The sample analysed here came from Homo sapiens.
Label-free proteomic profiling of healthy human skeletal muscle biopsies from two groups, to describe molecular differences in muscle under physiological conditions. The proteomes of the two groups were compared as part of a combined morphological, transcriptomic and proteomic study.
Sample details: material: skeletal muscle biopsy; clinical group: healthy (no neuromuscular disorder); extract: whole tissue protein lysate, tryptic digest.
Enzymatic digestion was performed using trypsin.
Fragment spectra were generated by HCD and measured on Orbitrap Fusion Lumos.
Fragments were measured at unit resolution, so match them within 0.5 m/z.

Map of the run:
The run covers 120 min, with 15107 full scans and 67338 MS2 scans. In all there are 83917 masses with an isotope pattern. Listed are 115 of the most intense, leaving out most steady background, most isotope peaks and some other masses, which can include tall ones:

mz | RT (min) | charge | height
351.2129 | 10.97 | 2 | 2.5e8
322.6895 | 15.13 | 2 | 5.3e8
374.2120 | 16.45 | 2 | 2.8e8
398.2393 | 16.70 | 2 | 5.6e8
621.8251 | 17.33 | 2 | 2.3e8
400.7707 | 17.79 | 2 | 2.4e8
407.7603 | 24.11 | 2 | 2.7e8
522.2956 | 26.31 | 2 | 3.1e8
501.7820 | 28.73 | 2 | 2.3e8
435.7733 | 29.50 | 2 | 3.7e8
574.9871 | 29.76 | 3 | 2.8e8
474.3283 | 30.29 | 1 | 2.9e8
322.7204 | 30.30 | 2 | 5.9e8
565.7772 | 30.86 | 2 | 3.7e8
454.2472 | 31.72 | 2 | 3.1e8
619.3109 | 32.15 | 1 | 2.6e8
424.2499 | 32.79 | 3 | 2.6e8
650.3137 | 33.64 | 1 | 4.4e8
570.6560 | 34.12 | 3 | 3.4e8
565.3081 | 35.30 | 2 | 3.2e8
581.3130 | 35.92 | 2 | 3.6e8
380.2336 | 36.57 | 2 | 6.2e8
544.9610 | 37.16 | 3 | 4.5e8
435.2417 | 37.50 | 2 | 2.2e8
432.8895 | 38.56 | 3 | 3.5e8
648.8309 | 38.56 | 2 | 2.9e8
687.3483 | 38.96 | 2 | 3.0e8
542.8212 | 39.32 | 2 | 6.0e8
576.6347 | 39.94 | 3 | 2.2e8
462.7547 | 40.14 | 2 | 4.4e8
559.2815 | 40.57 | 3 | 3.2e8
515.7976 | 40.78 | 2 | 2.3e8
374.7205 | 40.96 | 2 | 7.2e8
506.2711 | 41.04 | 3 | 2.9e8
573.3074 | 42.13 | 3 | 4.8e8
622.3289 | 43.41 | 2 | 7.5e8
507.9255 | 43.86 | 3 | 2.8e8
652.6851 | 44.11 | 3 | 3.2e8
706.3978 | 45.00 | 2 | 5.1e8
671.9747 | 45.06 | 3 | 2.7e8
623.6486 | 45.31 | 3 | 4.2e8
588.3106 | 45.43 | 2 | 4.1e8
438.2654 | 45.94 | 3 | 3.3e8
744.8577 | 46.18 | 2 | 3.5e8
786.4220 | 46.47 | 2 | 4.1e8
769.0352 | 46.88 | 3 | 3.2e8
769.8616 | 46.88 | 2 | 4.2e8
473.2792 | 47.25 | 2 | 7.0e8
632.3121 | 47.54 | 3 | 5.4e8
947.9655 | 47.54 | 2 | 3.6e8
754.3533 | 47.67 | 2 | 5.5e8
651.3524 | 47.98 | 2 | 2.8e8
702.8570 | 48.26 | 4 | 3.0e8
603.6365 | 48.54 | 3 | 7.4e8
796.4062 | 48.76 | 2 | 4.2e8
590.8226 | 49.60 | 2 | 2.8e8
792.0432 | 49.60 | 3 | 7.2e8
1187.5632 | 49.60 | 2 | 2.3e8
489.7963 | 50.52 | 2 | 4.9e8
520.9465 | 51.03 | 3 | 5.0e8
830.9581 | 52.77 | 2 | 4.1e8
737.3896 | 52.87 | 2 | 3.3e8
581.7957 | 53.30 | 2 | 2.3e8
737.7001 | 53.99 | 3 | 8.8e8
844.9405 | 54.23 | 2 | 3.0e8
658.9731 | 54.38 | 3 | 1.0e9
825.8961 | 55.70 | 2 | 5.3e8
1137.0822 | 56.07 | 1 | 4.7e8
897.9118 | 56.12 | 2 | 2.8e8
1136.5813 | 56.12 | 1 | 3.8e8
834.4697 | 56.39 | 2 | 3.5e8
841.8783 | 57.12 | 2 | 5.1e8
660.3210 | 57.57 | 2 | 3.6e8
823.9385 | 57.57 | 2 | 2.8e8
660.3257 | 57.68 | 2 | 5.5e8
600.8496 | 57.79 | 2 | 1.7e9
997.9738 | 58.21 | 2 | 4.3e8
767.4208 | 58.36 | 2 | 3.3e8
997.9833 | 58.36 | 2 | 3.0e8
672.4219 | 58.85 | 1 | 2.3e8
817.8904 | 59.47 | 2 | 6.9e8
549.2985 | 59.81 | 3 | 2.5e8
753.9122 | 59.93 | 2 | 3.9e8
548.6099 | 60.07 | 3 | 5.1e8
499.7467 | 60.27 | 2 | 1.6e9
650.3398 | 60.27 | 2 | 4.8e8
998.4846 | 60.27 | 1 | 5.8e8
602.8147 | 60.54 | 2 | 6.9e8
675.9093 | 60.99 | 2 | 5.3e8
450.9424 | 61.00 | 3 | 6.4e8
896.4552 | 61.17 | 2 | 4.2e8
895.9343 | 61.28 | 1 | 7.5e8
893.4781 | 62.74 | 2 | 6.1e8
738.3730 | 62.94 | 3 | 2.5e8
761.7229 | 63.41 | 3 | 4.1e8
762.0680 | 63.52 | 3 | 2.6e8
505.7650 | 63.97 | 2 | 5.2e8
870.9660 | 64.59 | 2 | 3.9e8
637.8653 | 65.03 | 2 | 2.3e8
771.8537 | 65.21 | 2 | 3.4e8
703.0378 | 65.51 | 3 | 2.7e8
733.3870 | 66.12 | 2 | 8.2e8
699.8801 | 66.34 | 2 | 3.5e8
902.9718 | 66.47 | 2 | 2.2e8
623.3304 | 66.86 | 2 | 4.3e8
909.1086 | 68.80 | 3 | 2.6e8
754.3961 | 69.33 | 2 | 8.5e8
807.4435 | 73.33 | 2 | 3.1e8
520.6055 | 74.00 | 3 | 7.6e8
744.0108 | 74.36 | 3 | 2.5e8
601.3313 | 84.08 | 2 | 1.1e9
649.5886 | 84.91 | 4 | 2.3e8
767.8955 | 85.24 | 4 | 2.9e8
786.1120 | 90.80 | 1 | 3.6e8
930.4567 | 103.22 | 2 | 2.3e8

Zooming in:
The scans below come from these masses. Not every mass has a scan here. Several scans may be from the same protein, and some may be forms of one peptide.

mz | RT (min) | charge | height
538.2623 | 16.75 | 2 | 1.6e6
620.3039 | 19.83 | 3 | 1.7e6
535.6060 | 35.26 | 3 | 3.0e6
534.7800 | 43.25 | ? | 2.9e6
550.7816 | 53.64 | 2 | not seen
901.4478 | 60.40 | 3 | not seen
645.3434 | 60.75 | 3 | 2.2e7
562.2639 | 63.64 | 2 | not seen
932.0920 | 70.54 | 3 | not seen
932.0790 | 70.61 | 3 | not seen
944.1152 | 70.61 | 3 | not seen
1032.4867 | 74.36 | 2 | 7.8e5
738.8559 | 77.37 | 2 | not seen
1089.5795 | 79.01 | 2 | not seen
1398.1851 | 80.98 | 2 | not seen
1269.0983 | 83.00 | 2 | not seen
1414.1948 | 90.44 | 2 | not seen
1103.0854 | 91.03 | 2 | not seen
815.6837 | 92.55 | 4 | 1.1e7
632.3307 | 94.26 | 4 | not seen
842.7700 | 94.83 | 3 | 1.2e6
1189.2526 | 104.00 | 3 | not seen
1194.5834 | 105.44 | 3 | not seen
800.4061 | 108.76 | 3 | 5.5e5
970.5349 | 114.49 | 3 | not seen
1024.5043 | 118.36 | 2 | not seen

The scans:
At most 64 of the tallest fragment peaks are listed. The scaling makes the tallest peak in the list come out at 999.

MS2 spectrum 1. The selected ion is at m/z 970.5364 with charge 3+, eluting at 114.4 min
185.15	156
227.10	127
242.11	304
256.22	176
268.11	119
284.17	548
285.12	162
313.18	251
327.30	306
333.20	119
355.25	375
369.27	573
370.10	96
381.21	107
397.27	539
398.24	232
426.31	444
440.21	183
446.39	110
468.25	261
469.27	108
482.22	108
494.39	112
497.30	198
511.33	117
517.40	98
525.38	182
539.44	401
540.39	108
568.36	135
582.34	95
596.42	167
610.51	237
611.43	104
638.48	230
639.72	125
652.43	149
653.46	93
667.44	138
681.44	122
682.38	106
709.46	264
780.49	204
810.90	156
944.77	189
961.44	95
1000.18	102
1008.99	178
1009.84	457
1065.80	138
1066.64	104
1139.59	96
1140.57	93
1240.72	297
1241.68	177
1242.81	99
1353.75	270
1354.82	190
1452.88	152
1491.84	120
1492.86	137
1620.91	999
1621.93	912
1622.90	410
Putative peptide: IAVALAVAAIPEGLPAVITTC(+305.07)LALGTR
ID confidence: 85%
What each peak is: {"y13": 1620.91, "y13 iso1": 1621.93, "b3": 284.17, "b6": 539.44, "b4": 355.25, "a4": 327.30, "y9": 1240.72, "y10": 1353.75, "b8": 709.46, "b5": 468.25, "a7": 610.51, "b7": 638.48, "b9": 780.49, "y10 iso1": 1354.82, "y17(2+)": 1008.99, "y9 iso1": 1241.68, "a3": 256.22, "y13(2+)": 810.90, "b2": 185.15, "y11": 1452.88, "y18(2+)": 1065.80, "a8": 681.44, "y3": 333.20, "y4": 446.39, "b5 iso1": 469.27, "b6 iso1": 540.39, "y17-18(2+)": 1000.18, "y5": 517.40, "y8": 1139.59}

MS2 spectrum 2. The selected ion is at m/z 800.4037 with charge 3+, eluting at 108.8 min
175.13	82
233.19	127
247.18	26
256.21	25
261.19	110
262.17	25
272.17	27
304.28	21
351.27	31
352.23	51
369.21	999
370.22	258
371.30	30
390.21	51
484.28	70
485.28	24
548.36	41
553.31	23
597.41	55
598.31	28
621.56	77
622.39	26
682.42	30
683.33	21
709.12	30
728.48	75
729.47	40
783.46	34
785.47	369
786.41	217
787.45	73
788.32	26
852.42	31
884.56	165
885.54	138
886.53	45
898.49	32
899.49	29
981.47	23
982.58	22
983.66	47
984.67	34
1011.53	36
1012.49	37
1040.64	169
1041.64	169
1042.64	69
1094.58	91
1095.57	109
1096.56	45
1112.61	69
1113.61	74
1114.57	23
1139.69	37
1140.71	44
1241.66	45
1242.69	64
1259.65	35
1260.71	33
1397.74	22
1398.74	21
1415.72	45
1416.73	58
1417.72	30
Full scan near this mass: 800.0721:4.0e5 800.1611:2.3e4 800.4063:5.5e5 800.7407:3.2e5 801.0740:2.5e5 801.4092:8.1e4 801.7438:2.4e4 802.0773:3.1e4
Putative peptide: FLEYETDLTFVGVVGMLDPPR via the M+1 peak
ID confidence: 90%
What each peak is: {"y3": 369.21, "y7": 785.47, "y3 iso1": 370.22, "y7 iso1": 786.41, "y10": 1040.64, "y8": 884.56, "a2": 233.19, "b2": 261.19, "b9-17": 1095.57, "b9-18": 1094.58, "y1": 175.13, "y6": 728.48, "y4": 484.28, "b9": 1112.61, "y5": 597.41, "b3": 390.21, "y3-17": 352.23, "y9": 983.66, "b10-18": 1241.66, "b9-17 iso1": 1096.56, "b12": 1415.72, "y6 iso1": 729.47, "y11": 1139.69, "b8": 1011.53, "b10": 1259.65, "y9 iso1": 984.67, "b6": 783.46, "b10 iso1": 1260.71, "b7": 898.49, "y3-18": 351.27, "b5": 682.42, "y5 iso1": 598.31, "y2": 272.17, "y4 iso1": 485.28, "b4": 553.31, "b12-18": 1397.74, "b12-18 iso1": 1398.74}

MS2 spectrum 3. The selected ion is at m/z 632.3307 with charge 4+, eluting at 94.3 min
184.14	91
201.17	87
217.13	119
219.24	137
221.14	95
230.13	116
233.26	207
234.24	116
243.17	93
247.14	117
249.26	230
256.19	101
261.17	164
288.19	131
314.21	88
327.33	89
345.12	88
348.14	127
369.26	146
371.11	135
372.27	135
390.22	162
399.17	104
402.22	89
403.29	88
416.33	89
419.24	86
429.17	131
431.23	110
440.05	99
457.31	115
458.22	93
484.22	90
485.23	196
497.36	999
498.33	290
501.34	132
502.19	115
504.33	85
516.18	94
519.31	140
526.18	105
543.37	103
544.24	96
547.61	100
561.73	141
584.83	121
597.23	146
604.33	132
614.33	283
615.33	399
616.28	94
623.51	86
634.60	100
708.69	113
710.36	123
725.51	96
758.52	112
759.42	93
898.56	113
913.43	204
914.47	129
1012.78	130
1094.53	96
Putative peptide: FLEYETDLTFVGVVGMLDPPRK
ID confidence: 99%
What each peak is: {"y4": 497.36, "y17(3+)": 615.33, "y4 iso1": 498.33, "a2": 233.26, "y8": 913.43, "b2": 261.17, "b3": 390.22, "y8 iso1": 914.47, "y11(2+)": 584.83, "y8(2+)": 457.31, "y12(2+)": 634.60, "y6": 725.51, "b9-18 or y10-17": 1094.53, "b2-18": 243.17}

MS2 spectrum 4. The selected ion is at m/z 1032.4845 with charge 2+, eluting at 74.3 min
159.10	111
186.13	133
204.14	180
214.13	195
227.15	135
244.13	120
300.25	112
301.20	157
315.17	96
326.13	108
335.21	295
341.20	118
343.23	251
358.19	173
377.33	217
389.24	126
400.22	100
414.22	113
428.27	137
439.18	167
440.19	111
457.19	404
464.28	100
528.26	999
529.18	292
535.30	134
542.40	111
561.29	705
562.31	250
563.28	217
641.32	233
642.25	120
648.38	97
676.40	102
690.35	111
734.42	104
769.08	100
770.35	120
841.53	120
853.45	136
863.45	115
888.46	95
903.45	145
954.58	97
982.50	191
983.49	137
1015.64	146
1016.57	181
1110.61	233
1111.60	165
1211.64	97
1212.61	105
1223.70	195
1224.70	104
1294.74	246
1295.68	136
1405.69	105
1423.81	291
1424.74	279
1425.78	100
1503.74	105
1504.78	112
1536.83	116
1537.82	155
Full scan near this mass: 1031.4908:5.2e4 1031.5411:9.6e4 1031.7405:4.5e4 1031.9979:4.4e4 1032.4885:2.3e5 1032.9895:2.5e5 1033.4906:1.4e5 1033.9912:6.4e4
Putative peptide: (+27.99)-NAENAIEALKEYEPEMGK
ID confidence: 90%
What each peak is: {"b5": 528.26, "y5": 561.29, "b4": 457.19, "y3": 335.21, "b5 iso1": 529.18, "y12": 1423.81, "y12 iso1": 1424.74, "b3": 343.23, "y5 iso1": 562.31, "y11": 1294.74, "y9": 1110.61, "b6": 641.32, "b2": 214.13, "y10": 1223.70, "y8": 982.50, "y2": 204.14, "b4-18": 439.18, "y9 iso1": 1111.60, "y8 iso1": 983.49, "y11 iso1": 1295.68, "y7": 853.45, "a2 or y2-18": 186.13, "b8": 841.53, "b6 iso1": 642.25, "b7": 770.35, "y13": 1536.83, "b13 iso1": 1504.78, "y6": 690.35, "b3-17": 326.13, "b13": 1503.74, "y12-18": 1405.69, "y10 iso1": 1224.70, "y13(2+)": 769.08, "y4": 464.28, "b9": 954.58, "b11": 1211.64, "a3": 315.17}

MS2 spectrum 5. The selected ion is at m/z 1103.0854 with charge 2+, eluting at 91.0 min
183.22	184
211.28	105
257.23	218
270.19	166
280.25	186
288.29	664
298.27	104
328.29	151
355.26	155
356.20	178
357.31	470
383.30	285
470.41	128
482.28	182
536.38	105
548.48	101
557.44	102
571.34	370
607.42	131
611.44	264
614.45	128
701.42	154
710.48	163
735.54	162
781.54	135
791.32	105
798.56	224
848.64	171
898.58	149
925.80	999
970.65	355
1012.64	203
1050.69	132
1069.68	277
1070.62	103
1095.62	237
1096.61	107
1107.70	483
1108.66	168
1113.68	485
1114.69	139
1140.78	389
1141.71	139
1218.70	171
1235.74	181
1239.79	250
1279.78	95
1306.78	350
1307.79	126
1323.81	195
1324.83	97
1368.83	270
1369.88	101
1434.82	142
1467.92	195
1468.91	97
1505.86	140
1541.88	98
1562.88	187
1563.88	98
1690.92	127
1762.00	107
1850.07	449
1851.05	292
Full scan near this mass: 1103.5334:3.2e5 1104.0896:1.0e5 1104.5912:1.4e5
Putative peptide: (+27.99)-DIVPGDIVEVAVGDKVPADIR
ID confidence: 55%
Close rivals: (+27.99)-DIVPGDIVEVAVGDKVPADLR, probability 30%
Leucine and isoleucine cannot be told apart here.
What each peak is under the best match: {"y18(2+)": 925.80, "y2": 288.29, "y18": 1850.07, "y11": 1140.78, "y5": 571.34, "y9": 970.65, "y18 iso1": 1851.05, "y10": 1069.68, "y13": 1368.83, "y12-18(2+)": 611.44, "y12": 1239.79, "y7": 798.56, "b2": 257.23, "y14": 1467.92, "y15-18": 1562.88, "a5": 482.28, "b12": 1235.74, "b3": 356.20, "y16(2+)": 848.64, "y2-18": 270.19, "a7": 710.48, "a3": 328.29, "y11 iso1": 1141.71, "y7-17": 781.54, "b6-18": 607.42, "y15(2+)": 791.32, "y10 iso1": 1070.62, "y13 iso1": 1369.88, "y15-18 iso1": 1563.88, "y14 iso1": 1468.91}

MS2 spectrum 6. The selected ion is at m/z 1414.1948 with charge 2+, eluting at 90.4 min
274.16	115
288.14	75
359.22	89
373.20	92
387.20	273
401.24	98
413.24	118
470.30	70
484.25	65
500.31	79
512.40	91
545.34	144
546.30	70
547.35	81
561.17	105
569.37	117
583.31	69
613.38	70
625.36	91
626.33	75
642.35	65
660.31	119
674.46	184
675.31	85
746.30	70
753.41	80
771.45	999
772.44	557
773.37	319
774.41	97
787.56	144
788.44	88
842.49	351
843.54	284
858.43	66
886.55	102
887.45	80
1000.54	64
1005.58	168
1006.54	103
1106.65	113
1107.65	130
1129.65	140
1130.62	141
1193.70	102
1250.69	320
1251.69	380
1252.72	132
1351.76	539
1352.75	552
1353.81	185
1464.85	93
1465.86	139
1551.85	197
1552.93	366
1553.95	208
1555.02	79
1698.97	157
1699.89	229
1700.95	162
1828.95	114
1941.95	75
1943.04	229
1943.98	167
Putative peptide: VDGDIC(+57.02)LLNEFSITGSTYAPEGEVLK
ID confidence: 99%
What each peak is: {"y7": 771.45, "y7 iso1": 772.44, "y13 iso1": 1352.75, "y13": 1351.76, "y8": 842.49, "y12": 1250.69, "b4": 387.20, "y15": 1551.85, "y6": 674.46, "y9": 1005.58, "y16": 1698.97, "y5": 545.34, "b10": 1129.65, "b6": 660.31, "y10": 1106.65, "y9 iso1": 1006.54, "y11": 1193.70, "b8": 886.55, "y14": 1464.85, "y3 or a4": 359.22, "y6 iso1": 675.31, "y7-18": 753.41, "b5": 500.31, "y18": 1941.95, "y4-18": 470.30, "y5 iso1": 546.30, "a8": 858.43, "b6-18": 642.35, "b9": 1000.54}

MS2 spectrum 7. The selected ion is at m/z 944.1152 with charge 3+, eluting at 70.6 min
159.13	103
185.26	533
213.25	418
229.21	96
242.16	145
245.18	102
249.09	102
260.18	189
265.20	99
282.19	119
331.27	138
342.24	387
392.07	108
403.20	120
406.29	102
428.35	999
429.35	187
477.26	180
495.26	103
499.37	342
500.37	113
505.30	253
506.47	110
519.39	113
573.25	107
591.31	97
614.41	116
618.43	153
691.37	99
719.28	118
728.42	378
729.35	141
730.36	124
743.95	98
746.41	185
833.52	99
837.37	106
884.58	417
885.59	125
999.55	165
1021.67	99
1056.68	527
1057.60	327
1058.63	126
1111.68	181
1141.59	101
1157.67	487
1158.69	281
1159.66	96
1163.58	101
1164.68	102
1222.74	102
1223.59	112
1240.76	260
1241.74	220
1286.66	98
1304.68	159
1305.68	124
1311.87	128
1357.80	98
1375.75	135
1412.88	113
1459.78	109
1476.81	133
Putative peptide: IVEYLQSYDEITAM(+15.99)TGDGVNDAPALK via the M+1 peak
ID confidence: 40%
Close rivals: IVEYLQ(+0.98)SYDEITAM(+15.99)TGDGVNDAPALK, probability 10%
What each peak is under the best match: {"y4": 428.35, "a2": 185.26, "y11": 1056.68, "y12": 1157.67, "b2": 213.25, "y9": 884.58, "b3": 342.24, "y7": 728.42, "y5": 499.37, "y11 iso1": 1057.60, "y12 iso1": 1158.69, "b10": 1240.76, "b4": 505.30, "b10 iso1": 1241.74, "y2": 260.18, "y4 iso1": 429.35, "b6": 746.41, "b9": 1111.68, "y10": 999.55, "y13": 1304.68, "b5": 618.43, "y7 iso1": 729.35, "y3": 331.27, "y14": 1375.75, "y15": 1476.81, "y9 iso1": 885.59, "y13 iso1": 1305.68, "y6": 614.41, "y5 iso1": 500.37, "b10-17": 1223.59, "b4 iso1": 506.47, "y15-17": 1459.78, "b7": 833.52, "y13-18": 1286.66}

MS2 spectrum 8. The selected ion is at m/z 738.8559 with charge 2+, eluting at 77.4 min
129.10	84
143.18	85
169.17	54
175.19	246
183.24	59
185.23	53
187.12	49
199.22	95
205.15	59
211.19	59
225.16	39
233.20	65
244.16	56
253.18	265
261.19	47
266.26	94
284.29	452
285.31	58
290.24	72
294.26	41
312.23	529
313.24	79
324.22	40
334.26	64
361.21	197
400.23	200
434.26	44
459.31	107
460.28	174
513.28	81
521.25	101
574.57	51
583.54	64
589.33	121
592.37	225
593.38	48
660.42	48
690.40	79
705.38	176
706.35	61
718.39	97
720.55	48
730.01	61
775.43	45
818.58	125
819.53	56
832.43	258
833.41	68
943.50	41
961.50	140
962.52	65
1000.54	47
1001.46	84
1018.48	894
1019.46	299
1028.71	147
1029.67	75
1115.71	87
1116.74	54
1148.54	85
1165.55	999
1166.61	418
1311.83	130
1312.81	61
Putative peptide: (+27.99)-IGIFGENEEVADR
ID confidence: 85%
What each peak is: {"y10": 1165.55, "y9": 1018.48, "b3": 312.23, "a3": 284.29, "y10 iso1": 1166.61, "y9 iso1": 1019.46, "y7": 832.43, "y1": 175.19, "y3": 361.21, "y4": 460.28, "y8": 961.50, "y5": 589.33, "b4": 459.31, "y6": 718.39, "b2": 199.22, "y10-17": 1148.54, "y9-17": 1001.46, "y2": 290.24, "y7 iso1": 833.41, "y8 iso1": 962.52, "y10(2+)": 583.54, "parent-18(2+)": 730.01, "y8-18": 943.50, "b3-18": 294.26}

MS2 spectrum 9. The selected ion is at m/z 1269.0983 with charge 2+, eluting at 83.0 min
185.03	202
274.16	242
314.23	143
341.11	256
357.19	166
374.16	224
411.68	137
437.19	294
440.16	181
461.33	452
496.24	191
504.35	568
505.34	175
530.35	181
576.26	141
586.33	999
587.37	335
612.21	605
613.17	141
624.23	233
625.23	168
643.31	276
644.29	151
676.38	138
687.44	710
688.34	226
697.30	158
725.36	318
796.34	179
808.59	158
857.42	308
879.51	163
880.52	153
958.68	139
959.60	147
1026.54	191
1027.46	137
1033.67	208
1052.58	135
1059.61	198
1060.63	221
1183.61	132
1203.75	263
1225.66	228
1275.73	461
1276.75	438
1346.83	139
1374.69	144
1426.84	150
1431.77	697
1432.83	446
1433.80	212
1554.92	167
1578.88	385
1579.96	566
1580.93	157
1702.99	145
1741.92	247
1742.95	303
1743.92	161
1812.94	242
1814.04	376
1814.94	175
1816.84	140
Putative peptide: TTEEC(+47.98)LAYFGVSETTGLTPDQVK
ID confidence: 90%
What each peak is: {"y5": 586.33, "y6": 687.44, "y14": 1431.77, "b5": 612.21, "y12": 1275.73, "b4": 461.33, "y14 iso1": 1432.83, "y12 iso1": 1276.75, "y15": 1578.88, "y5 iso1": 587.37, "b6": 725.36, "y8": 857.42, "y16 iso1": 1742.95, "y16": 1741.92, "y17": 1812.94, "y6 iso1": 688.34, "y3": 374.16, "b2-18": 185.03, "y10": 1059.61, "b7": 796.34, "y3-17": 357.19, "a6": 697.30, "b8": 959.60, "y13": 1374.69, "b3-18": 314.23, "b5 iso1": 613.17, "y9": 958.68}

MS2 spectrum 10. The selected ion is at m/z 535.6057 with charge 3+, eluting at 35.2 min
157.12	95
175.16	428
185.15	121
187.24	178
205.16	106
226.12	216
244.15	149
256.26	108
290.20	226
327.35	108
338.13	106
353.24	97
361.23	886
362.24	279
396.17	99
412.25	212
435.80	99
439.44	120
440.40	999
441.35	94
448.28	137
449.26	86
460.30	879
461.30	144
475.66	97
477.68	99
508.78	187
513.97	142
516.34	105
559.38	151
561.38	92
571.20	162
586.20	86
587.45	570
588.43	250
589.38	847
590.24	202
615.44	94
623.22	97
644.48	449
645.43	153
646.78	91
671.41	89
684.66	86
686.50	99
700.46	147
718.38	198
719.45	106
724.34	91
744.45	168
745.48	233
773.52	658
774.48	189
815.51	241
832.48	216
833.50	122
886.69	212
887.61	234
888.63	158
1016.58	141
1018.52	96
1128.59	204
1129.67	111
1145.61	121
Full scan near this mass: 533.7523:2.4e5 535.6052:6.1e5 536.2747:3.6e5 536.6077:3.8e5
Compared with scan 8, this peptide measures about 128.10 Da heavier. The peaks in common include scan 8's y1, y2, y3, y4, y5, y6, y7 and y9. Shifted by that mass: scan 8's b2 to 327.35 (b3 here), b3 to 440.40 (b4 here), b4 to 587.45 (b5 here).
Putative peptide: RIGIFGENEEVADR
ID confidence: 99%
What each peak is: {"b4": 440.40, "y3": 361.23, "y4": 460.30, "y5": 589.38, "b7": 773.52, "b5": 587.45, "b6": 644.48, "y1": 175.16, "y3 iso1": 362.24, "b5 iso1": 588.43, "b8": 887.61, "y2": 290.20, "y7": 832.48, "y5 iso1": 590.24, "y6": 718.38, "b7 iso1": 774.48, "b9(2+)": 508.78, "b8 iso1": 888.63, "b6 iso1": 645.43, "y4 iso1": 461.30, "b9": 1016.58, "y7 iso1": 833.50, "b10": 1145.61, "b3": 327.35, "y6 iso1": 719.45, "b11(2+)": 623.22, "y9": 1018.52, "b4 iso1": 441.35}

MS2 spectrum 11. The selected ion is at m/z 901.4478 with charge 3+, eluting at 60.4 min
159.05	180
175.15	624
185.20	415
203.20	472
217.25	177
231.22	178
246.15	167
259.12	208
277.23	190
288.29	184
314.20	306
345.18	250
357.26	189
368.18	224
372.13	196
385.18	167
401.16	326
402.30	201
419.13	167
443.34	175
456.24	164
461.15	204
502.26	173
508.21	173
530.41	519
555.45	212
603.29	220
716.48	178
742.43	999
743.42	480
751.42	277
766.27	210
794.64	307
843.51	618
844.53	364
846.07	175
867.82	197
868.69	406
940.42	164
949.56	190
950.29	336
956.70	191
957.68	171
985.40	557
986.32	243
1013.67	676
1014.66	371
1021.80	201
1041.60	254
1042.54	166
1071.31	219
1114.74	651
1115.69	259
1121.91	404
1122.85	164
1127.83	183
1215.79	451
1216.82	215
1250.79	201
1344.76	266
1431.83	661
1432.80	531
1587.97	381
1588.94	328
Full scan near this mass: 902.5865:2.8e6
Putative peptide: TTEEC(+57.02)LAYFGVSETTGLTPDQVKR
ID confidence: 90%
What each peak is: {"y6": 742.43, "y9": 1013.67, "y13": 1431.83, "y10": 1114.74, "y1 or a2": 175.15, "y7": 843.51, "y18(2+)": 985.40, "y13 iso1": 1432.80, "y4": 530.41, "y6 iso1": 743.42, "b2": 203.20, "y11": 1215.79, "b2-18": 185.20, "y20(2+)": 1121.91, "y15": 1587.97, "y9 iso1": 1014.66, "y7 iso1": 844.53, "y15 iso1": 1588.94, "y15(2+)": 794.64, "b3-18": 314.20, "y12": 1344.76, "y10 iso1": 1115.69, "y19(2+)": 1041.60, "b5-18": 603.29, "y11 iso1": 1216.82, "y14(2+)": 766.27, "b4": 461.15, "y22(2+)": 1250.79, "y23(3+) or y16(2+)": 867.82, "y8": 956.70, "y17(2+)": 949.56, "y13(2+) or b6-18": 716.48, "b4(2+)": 231.22}

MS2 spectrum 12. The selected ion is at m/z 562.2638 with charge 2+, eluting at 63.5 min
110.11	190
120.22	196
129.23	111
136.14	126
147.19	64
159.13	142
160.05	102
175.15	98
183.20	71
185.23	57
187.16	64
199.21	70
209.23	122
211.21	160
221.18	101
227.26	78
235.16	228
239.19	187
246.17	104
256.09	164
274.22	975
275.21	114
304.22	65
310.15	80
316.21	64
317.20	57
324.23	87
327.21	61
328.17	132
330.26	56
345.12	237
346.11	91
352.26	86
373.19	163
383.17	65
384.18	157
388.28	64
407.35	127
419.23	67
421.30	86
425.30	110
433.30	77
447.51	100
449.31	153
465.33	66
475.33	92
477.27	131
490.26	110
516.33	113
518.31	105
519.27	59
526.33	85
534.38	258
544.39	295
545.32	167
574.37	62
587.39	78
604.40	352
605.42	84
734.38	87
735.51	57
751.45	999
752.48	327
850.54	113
Putative peptide: (+27.99)-MNVFNTDVR
ID confidence: 90%
What each peak is: {"y6": 751.45, "b2 or y2": 274.22, "y5": 604.40, "y6 iso1": 752.48, "F immonium": 120.22, "b2-18": 256.09, "b3": 373.19, "y7": 850.54, "y4": 490.26, "a2": 246.17, "y1": 175.15, "y6-17": 734.38, "y5 iso1": 605.42, "y5-17": 587.39}

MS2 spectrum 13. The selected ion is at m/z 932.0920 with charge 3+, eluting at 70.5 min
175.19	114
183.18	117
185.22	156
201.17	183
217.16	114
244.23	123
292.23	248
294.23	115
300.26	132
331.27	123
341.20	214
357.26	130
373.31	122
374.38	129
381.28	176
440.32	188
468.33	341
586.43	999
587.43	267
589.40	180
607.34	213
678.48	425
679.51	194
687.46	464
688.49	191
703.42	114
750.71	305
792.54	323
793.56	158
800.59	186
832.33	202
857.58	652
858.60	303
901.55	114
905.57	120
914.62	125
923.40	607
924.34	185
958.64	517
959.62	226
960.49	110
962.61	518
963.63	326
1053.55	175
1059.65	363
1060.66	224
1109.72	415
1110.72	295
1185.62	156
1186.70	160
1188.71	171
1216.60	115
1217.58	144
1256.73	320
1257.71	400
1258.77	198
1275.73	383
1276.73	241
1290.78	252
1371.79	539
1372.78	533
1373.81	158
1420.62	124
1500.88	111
Against scan 9, this peptide measures about 257.07 Da heavier. Recurring here: that scan's y3, y5, y6, y8, y9, y10 and y12. Moved by the same mass: that scan's b7 to 1053.55, b8 to 1216.60.
Putative peptide: TTEEC(+305.07)LAYFGVSETTGLTPDQVK
ID confidence: 80%
What each peak is: {"y5": 586.43, "y8": 857.58, "y9": 958.64, "y6": 687.46, "y12": 1275.73, "y10": 1059.65, "y8 iso1": 858.60, "y5 iso1": 587.43, "y12 iso1": 1276.73, "y9 iso1": 959.62, "y10 iso1": 1060.66, "y6 iso1": 688.49, "y7": 800.59, "b7": 1053.55, "y11": 1188.71, "b2-18": 185.22, "y3-17": 357.26, "y3": 374.38, "b10": 1420.62, "b8": 1216.60, "a2": 175.19}

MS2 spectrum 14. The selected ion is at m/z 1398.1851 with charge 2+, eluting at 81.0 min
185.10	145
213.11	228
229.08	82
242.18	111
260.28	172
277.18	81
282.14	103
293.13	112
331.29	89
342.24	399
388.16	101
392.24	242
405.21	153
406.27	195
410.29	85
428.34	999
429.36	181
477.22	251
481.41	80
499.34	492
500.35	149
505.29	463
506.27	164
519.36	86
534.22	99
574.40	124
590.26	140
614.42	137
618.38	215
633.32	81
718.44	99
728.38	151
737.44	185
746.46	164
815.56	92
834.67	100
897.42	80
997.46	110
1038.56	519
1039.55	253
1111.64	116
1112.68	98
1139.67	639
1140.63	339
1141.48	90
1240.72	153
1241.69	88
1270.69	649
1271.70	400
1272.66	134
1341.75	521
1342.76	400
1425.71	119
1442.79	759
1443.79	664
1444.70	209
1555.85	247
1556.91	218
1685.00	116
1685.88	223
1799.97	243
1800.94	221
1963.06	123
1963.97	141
Putative peptide: IVEYLQSYDEITAMTGD(-18.01)GVNDAPALK
ID confidence: 80%
What each peak is: {"y4": 428.34, "y15": 1442.79, "y15 iso1": 1443.79, "y13": 1270.69, "y12": 1139.67, "y14": 1341.75, "y11": 1038.56, "y5": 499.34, "b4": 505.29, "y14 iso1": 1342.76, "y13 iso1": 1271.70, "b3": 342.24, "y12 iso1": 1140.63, "y11 iso1": 1039.55, "a4": 477.22, "y16": 1555.85, "y18": 1799.97, "b2": 213.11, "y18 iso1": 1800.94, "y16 iso1": 1556.91, "b5": 618.38, "y4 iso1": 429.36, "y2": 260.28, "b6": 746.46, "b4 iso1": 506.27, "b10": 1240.72, "y7 or b6-18": 728.38, "y5 iso1": 500.35, "a2": 185.10, "y19 iso1": 1963.97, "y6": 614.42, "y19": 1963.06, "y15-17": 1425.71, "b9": 1111.64, "y17": 1685.00, "y2-18": 242.18, "a6": 718.44, "b9 iso1": 1112.68, "b7-18": 815.56, "y3": 331.29, "b10 iso1": 1241.69, "y4-18": 410.29, "y5-18": 481.41}

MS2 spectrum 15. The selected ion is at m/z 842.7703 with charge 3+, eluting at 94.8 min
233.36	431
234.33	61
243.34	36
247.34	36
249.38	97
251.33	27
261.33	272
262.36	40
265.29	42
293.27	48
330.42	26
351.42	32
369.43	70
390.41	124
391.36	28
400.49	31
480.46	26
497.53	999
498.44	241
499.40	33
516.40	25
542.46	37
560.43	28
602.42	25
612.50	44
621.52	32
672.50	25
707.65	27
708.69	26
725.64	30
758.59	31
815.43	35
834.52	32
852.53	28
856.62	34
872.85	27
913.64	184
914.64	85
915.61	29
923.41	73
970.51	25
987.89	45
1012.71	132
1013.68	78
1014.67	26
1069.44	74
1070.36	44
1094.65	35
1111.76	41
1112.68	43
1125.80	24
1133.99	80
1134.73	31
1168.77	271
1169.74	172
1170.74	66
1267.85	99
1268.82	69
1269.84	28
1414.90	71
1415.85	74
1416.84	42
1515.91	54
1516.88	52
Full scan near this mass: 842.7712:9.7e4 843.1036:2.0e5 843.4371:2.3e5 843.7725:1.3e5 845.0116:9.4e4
Same neutral mass as scan 3, in a different charge state. Shared peaks include scan 3's b2, b3, y4, y6 and y8.
Putative peptide: FLEYETDLTFVGVVGMLDPPRK
ID confidence: 99%
What each peak is: {"y4": 497.53, "a2": 233.36, "b2": 261.33, "y11": 1168.77, "y4 iso1": 498.44, "y8": 913.64, "y11 iso1": 1169.74, "y9": 1012.71, "b3": 390.41, "y12": 1267.85, "y4(2+)": 249.38, "y8 iso1": 914.64, "y20(2+)": 1133.99, "y9 iso1": 1013.68, "b12": 1415.85, "y19(2+)": 1069.44, "y13": 1414.90, "y12 iso1": 1268.82, "y14": 1515.91, "y14 iso1": 1516.88, "y18(2+)": 987.89, "y5": 612.50, "b9": 1112.68, "b12 iso1": 1416.84, "y10": 1111.76, "b2-18": 243.34, "y7": 856.62, "y3": 400.49, "y6": 725.64, "b3 iso1": 391.36, "y16(2+)": 872.85, "y4-17": 480.46}

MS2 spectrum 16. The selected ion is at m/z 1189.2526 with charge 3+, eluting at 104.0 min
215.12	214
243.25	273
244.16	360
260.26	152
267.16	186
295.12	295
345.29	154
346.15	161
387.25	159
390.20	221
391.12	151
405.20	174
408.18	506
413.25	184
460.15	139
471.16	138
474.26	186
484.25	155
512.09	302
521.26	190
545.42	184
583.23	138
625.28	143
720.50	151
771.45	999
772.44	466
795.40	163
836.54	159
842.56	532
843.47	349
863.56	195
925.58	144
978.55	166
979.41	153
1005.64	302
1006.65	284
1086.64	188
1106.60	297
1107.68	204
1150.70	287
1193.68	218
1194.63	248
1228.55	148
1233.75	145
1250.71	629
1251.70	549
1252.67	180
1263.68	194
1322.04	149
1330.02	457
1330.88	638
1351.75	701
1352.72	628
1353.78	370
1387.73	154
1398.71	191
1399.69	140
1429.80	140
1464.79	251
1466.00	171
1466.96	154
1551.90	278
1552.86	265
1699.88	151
Putative peptide: MFIIDKVDGDIC(+47.98)LLNEFSITGSTYAPEGEVLK
ID confidence: 30%
What each peak is: {"y7": 771.45, "y13": 1351.75, "y12": 1250.71, "y13 iso1": 1352.72, "y12 iso1": 1251.70, "y8": 842.56, "y7 iso1": 772.44, "y8 iso1": 843.47, "y9": 1005.64, "y10": 1106.60, "y15": 1551.90, "y2-17": 243.25, "y15 iso1": 1552.86, "y14": 1464.79, "y11": 1193.68, "y10 iso1": 1107.68, "b12": 1398.71, "y5": 545.42, "y2": 260.26, "a6": 720.50, "y12-17": 1233.75, "b16-18(2+)": 925.58, "b12 iso1": 1399.69}

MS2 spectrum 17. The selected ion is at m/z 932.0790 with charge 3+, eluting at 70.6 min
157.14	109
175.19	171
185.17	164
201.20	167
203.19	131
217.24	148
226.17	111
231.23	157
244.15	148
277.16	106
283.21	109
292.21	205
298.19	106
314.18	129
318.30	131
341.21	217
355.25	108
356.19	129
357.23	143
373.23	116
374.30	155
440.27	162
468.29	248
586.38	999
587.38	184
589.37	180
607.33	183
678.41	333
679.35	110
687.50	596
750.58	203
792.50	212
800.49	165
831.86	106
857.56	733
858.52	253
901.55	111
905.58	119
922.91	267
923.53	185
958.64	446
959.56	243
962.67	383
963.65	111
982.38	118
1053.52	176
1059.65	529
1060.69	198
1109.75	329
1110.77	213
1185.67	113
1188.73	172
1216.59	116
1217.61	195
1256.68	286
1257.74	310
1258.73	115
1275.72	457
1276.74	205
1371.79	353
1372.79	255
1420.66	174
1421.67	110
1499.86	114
Compared with scan 9, the neutral mass is about 257.03 Da heavier. Shared peaks include that scan's y3, y5, y6, y8, y9, y10 and y12. Shifted by that mass: scan 9's b6 to 982.38, b7 to 1053.52, b8 to 1216.59.
Putative peptide: TTEEC(+305.07)LAYFGVSETTGLTPDQVK
ID confidence: 85%
What each peak is: {"y5": 586.38, "y8": 857.56, "y6": 687.50, "y10": 1059.65, "y12": 1275.72, "y9": 958.64, "y8 iso1": 858.52, "y9 iso1": 959.56, "y12 iso1": 1276.74, "y10 iso1": 1060.69, "y5 iso1": 587.38, "b7": 1053.52, "b10": 1420.66, "y11": 1188.73, "a2": 175.19, "y7": 800.49, "b2-18": 185.17, "y3": 374.30, "b2": 203.19, "b3-18": 314.18, "b6": 982.38, "b8": 1216.59, "b10 iso1": 1421.67}

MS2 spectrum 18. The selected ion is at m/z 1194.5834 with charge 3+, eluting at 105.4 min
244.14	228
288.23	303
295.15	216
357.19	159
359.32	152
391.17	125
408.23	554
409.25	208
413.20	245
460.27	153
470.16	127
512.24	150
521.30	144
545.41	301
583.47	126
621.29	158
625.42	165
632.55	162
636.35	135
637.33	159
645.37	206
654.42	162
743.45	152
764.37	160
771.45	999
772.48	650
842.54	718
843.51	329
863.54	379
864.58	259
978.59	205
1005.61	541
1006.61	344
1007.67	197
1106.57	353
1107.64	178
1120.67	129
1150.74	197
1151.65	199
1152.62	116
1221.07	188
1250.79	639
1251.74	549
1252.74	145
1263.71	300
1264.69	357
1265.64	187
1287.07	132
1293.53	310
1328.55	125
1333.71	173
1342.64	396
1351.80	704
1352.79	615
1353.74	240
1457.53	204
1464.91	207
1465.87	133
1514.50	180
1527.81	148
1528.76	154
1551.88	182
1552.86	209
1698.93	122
Against scan 6, this peptide measures about 754.35 Da heavier. Shared peaks include that scan's y8, y9, y10, y12, y13, y14, y15 and y16.
Putative peptide: M(+15.99)FIIDKVDGDIC(+47.98)LLNEFSITGSTYAPEGEVLK
ID confidence: 85%
What each peak is: {"y7": 771.45, "y8": 842.54, "y13": 1351.80, "y7 iso1": 772.48, "y12": 1250.79, "y13 iso1": 1352.79, "b3": 408.23, "y12 iso1": 1251.74, "y9": 1005.61, "b7": 863.54, "y10": 1106.57, "y9 iso1": 1006.61, "y8 iso1": 843.51, "y5": 545.41, "b11": 1263.71, "b7 iso1": 864.58, "b2": 295.15, "y15 iso1": 1552.86, "b3 iso1": 409.25, "y14": 1464.91, "b8": 978.59, "b10": 1150.74, "y15": 1551.88, "y10 iso1": 1107.64, "y13-18": 1333.71, "b11(2+)": 632.55, "b13(2+) or b6": 764.37, "b13 iso1": 1528.76, "y3": 359.32, "b13": 1527.81, "b4": 521.30, "b5": 636.35, "y14 iso1": 1465.87, "y16": 1698.93}

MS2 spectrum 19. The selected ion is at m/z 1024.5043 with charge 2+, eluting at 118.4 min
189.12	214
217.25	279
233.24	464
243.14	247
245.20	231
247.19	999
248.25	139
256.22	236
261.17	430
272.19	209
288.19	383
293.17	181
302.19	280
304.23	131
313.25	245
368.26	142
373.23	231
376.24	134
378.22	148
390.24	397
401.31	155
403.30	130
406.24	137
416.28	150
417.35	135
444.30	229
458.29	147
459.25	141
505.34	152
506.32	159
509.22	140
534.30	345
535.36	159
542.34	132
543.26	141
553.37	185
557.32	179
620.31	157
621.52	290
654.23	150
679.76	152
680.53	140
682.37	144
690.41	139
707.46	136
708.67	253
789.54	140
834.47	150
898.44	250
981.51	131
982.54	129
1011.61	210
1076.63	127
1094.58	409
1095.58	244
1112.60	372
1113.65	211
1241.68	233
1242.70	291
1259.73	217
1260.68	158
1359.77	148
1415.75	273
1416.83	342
Compared with scan 15, the neutral mass is about 478.30 Da lighter. Recurring here: that scan's b2, b3, b9 and b12. Moved by the same mass: that scan's y6 to 247.19 (y2 here), y7 to 378.22 (y3 here), y9 to 534.30 (y5 here), y11 to 690.41 (y7 here), y12 to 789.54 (y8 here).
Putative peptide: FLEYETDLTFVGVVGMLD
ID confidence: 99%
What each peak is: {"y2": 247.19, "a2": 233.24, "b2": 261.17, "b9-18": 1094.58, "b3": 390.24, "b9": 1112.60, "y5": 534.30, "b12": 1415.75, "b7": 898.44, "b2-18": 243.14, "b9-18 iso1": 1095.58, "b10-18": 1241.68, "b10": 1259.73, "b9 iso1": 1113.65, "b8": 1011.61, "b4": 553.37, "b10 iso1": 1260.68, "y3": 378.22, "b5": 682.37, "y8": 789.54, "y7": 690.41}

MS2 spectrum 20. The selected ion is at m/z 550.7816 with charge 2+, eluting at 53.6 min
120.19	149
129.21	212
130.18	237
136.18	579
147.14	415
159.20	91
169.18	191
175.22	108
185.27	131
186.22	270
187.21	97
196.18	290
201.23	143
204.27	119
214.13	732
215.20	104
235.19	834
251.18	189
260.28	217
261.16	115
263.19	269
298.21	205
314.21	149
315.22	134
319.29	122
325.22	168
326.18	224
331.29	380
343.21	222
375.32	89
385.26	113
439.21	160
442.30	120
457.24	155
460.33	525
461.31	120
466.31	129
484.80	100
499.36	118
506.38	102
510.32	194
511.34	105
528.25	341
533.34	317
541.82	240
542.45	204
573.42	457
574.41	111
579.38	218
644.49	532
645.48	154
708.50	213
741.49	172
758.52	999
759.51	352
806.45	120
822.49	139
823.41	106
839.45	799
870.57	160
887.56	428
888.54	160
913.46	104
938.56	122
Relative to scan 4, the neutral mass is about 963.41 Da lighter. Shared peaks include that scan's b2, b3, b4 and b5. Shifted by that mass: scan 4's y9 to 147.14 (y1 here), y10 to 260.28 (y2 here), y11 to 331.29 (y3 here), y12 to 460.33 (y4 here), y13 to 573.42 (y5 here).
Putative peptide: (+27.99)-NAENAIEALK
ID confidence: 80%
What each peak is: {"y7": 758.52, "b2": 214.13, "y6": 644.49, "y4": 460.33, "y5": 573.42, "y8": 887.56, "y1": 147.14, "y3": 331.29, "y7 iso1": 759.51, "b5": 528.25, "b2-18": 196.18, "a2": 186.22, "parent-18(2+)": 541.82, "y1-17": 130.18, "b3-17": 326.18, "b3": 343.21, "y2": 260.28, "y1-18": 129.21, "b5-18": 510.32, "y7-17": 741.49, "b3-18": 325.22, "b4-18": 439.21, "y8 iso1": 888.54, "b4": 457.24, "y6 iso1": 645.48, "y4-18": 442.30, "y4 iso1": 461.31, "y5 iso1": 574.41}

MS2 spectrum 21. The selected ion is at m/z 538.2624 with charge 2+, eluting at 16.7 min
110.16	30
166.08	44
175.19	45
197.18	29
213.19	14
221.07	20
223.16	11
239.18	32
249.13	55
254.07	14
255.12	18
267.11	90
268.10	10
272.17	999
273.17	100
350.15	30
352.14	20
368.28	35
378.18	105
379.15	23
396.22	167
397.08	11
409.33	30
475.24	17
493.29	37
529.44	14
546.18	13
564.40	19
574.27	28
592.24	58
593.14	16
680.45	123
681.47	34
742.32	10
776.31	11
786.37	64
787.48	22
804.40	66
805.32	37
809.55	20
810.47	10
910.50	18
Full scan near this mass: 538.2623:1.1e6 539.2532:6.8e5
Putative peptide: (+27.99)-HTEPVPDPR
ID confidence: 85%
What each peak is: {"y2": 272.17, "b3": 396.22, "y6": 680.45, "b3-18": 378.18, "b2": 267.11, "b7": 804.40, "b7-18": 786.37, "b5": 592.24, "b2-18": 249.13, "y1": 175.19, "b1": 166.08, "b4": 493.29, "b7 iso1": 805.32, "a3": 368.28, "y6 iso1": 681.47, "a2": 239.18, "H immonium": 110.16, "b5-18": 574.27, "b7-18 iso1": 787.48, "y7": 809.55, "b4-18": 475.24, "b5 iso1": 593.14, "b3 iso1": 397.08, "y7 iso1": 810.47}

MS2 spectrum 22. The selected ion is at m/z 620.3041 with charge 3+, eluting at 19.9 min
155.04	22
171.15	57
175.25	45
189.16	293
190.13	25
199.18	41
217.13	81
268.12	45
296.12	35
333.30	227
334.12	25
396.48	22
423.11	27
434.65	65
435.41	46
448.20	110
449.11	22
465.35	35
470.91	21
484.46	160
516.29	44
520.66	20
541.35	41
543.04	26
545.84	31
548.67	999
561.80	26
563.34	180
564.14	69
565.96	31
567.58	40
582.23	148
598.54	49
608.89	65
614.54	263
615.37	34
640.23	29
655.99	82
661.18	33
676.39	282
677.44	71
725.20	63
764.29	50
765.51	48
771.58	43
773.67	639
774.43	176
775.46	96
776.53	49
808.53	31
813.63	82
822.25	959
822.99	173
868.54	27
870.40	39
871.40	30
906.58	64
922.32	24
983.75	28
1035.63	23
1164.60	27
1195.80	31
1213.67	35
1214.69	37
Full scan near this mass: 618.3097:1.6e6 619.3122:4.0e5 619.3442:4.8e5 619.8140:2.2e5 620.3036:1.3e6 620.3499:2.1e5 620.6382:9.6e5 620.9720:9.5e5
Putative peptide: DTPPKREEMVLDDSAR
ID confidence: 99%
What each peak is: {"y14(3+)": 548.67, "y14(2+)": 822.25, "y13(2+)": 773.67, "a2": 189.16, "y6": 676.39, "parent-18(3+)": 614.54, "y3": 333.30, "y5": 563.34, "y15(3+)": 582.23, "y4": 448.20, "y7": 775.46, "b2": 217.13, "y5 iso1": 564.14, "y8": 906.58, "y7 iso1": 776.53, "y1": 175.25, "b2-18": 199.18, "y10": 1164.60, "y9": 1035.63, "y4 iso1": 449.11}

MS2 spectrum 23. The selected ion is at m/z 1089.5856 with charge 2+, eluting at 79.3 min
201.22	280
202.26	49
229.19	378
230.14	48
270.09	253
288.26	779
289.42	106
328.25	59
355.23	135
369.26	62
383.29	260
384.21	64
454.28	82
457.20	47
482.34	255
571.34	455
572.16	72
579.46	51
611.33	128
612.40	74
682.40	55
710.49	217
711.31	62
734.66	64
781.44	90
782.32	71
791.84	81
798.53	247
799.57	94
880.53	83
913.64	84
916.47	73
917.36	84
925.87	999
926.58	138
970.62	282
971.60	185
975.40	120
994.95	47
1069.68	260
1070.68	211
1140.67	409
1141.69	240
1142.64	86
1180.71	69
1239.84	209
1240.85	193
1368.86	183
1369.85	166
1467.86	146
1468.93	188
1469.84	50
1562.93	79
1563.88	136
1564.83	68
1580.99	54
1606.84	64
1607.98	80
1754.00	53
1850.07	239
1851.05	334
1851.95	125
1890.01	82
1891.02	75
Putative peptide: DIVPGDIVEVAVGDKVPADIR via the M+1 peak
ID confidence: 45%
What each peak is: {"y18(2+)": 925.87, "y2": 288.26, "y5": 571.34, "y11": 1140.67, "b2": 229.19, "y18 iso1": 1851.05, "y9": 970.62, "a2": 201.22, "y10": 1069.68, "b5": 482.34, "y7": 798.53, "y11 iso1": 1141.69, "y18": 1850.07, "b7": 710.49, "y10 iso1": 1070.68, "y12": 1239.84, "y12 iso1": 1240.85, "y9 iso1": 971.60, "y13": 1368.86, "y13 iso1": 1369.85, "y14": 1467.86, "y15-17": 1563.88, "y19(2+)": 975.40, "y7 iso1": 799.57, "a8 or y7-17": 781.44, "y8": 913.64, "a5": 454.28, "b19": 1890.01, "y15-18": 1562.93, "b19 iso1": 1891.02, "y5 iso1": 572.16, "y15-17 iso1": 1564.83, "b16": 1606.84, "y14(2+)": 734.66, "b7 iso1": 711.31, "b3": 328.25, "a7": 682.40, "y15": 1580.99, "b6-18": 579.46, "y4-17": 457.20}

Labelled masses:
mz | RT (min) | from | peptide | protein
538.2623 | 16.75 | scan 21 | (+27.99)-HTEPVPDPR | ATP2A1
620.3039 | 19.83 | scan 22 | DTPPKREEMVLDDSAR | ATP2A1
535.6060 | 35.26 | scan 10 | RIGIFGENEEVADR | ATP2A1
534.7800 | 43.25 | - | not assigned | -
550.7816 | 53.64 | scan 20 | (+27.99)-NAENAIEALK (uncertain) | ATP2A1 (or a close relative), if the peptide is right
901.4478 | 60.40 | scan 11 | TTEEC(+57.02)LAYFGVSETTGLTPDQVKR | ATP2A1
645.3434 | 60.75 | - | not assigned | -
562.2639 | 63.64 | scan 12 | (+27.99)-MNVFNTDVR | ATP2A1
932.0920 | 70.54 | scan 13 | TTEEC(+305.07)LAYFGVSETTGLTPDQVK (uncertain) | ATP2A1, if the peptide is right
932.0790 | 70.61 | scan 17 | TTEEC(+305.07)LAYFGVSETTGLTPDQVK | ATP2A1
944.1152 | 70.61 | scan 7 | IVEYLQSYDEITAM(+15.99)TGDGVNDAPALK via the M+1 peak (only a guess) | ATP2A1, if the peptide is right
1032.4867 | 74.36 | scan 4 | (+27.99)-NAENAIEALKEYEPEMGK | ATP2A1 (or a close relative)
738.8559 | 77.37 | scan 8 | (+27.99)-IGIFGENEEVADR | ATP2A1
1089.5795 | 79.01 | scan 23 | DIVPGDIVEVAVGDKVPADIR via the M+1 peak (only a guess) | ATP2A1 (or a close relative), if the peptide is right
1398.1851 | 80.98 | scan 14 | IVEYLQSYDEITAMTGD(-18.01)GVNDAPALK (uncertain) | ATP2A1, if the peptide is right
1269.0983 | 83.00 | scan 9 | TTEEC(+47.98)LAYFGVSETTGLTPDQVK | ATP2A1
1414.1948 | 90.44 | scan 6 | VDGDIC(+57.02)LLNEFSITGSTYAPEGEVLK | ATP2A1
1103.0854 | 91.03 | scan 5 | (+27.99)-DIVPGDIVEVAVGDKVPADIR (I or L uncertain) | ATP2A1 (or a close relative)
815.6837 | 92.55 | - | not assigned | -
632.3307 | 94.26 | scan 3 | FLEYETDLTFVGVVGMLDPPRK | ATP2A1
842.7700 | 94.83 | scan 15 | FLEYETDLTFVGVVGMLDPPRK | ATP2A1
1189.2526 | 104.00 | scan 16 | MFIIDKVDGDIC(+47.98)LLNEFSITGSTYAPEGEVLK (only a guess) | ATP2A1, if the peptide is right
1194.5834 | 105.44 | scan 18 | M(+15.99)FIIDKVDGDIC(+47.98)LLNEFSITGSTYAPEGEVLK | ATP2A1
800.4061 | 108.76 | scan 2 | FLEYETDLTFVGVVGMLDPPR via the M+1 peak | ATP2A1
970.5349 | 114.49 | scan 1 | IAVALAVAAIPEGLPAVITTC(+305.07)LALGTR | ATP2A1 (or a close relative)
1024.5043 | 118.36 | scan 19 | FLEYETDLTFVGVVGMLD | ATP2A1

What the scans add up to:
- Scans 1, 2, 3, 4, 5, 6, 8, 9, 10, 11, 12, 15, 17, 18, 19, 21 and 22: 15 peptides of Sarcoplasmic/endoplasmic reticulum calcium ATPase 1 (ATP2A1, O14983). These scans cover residues 8-31, 111-128, 144-164, 190-198, 298-324, 366-397, 452-460, 568-605 and 638-651 of its 1001 residues. 3 of the peptides could also come from a close relative. Scans 7, 13, 14, 16, 20 and 23 may belong here too.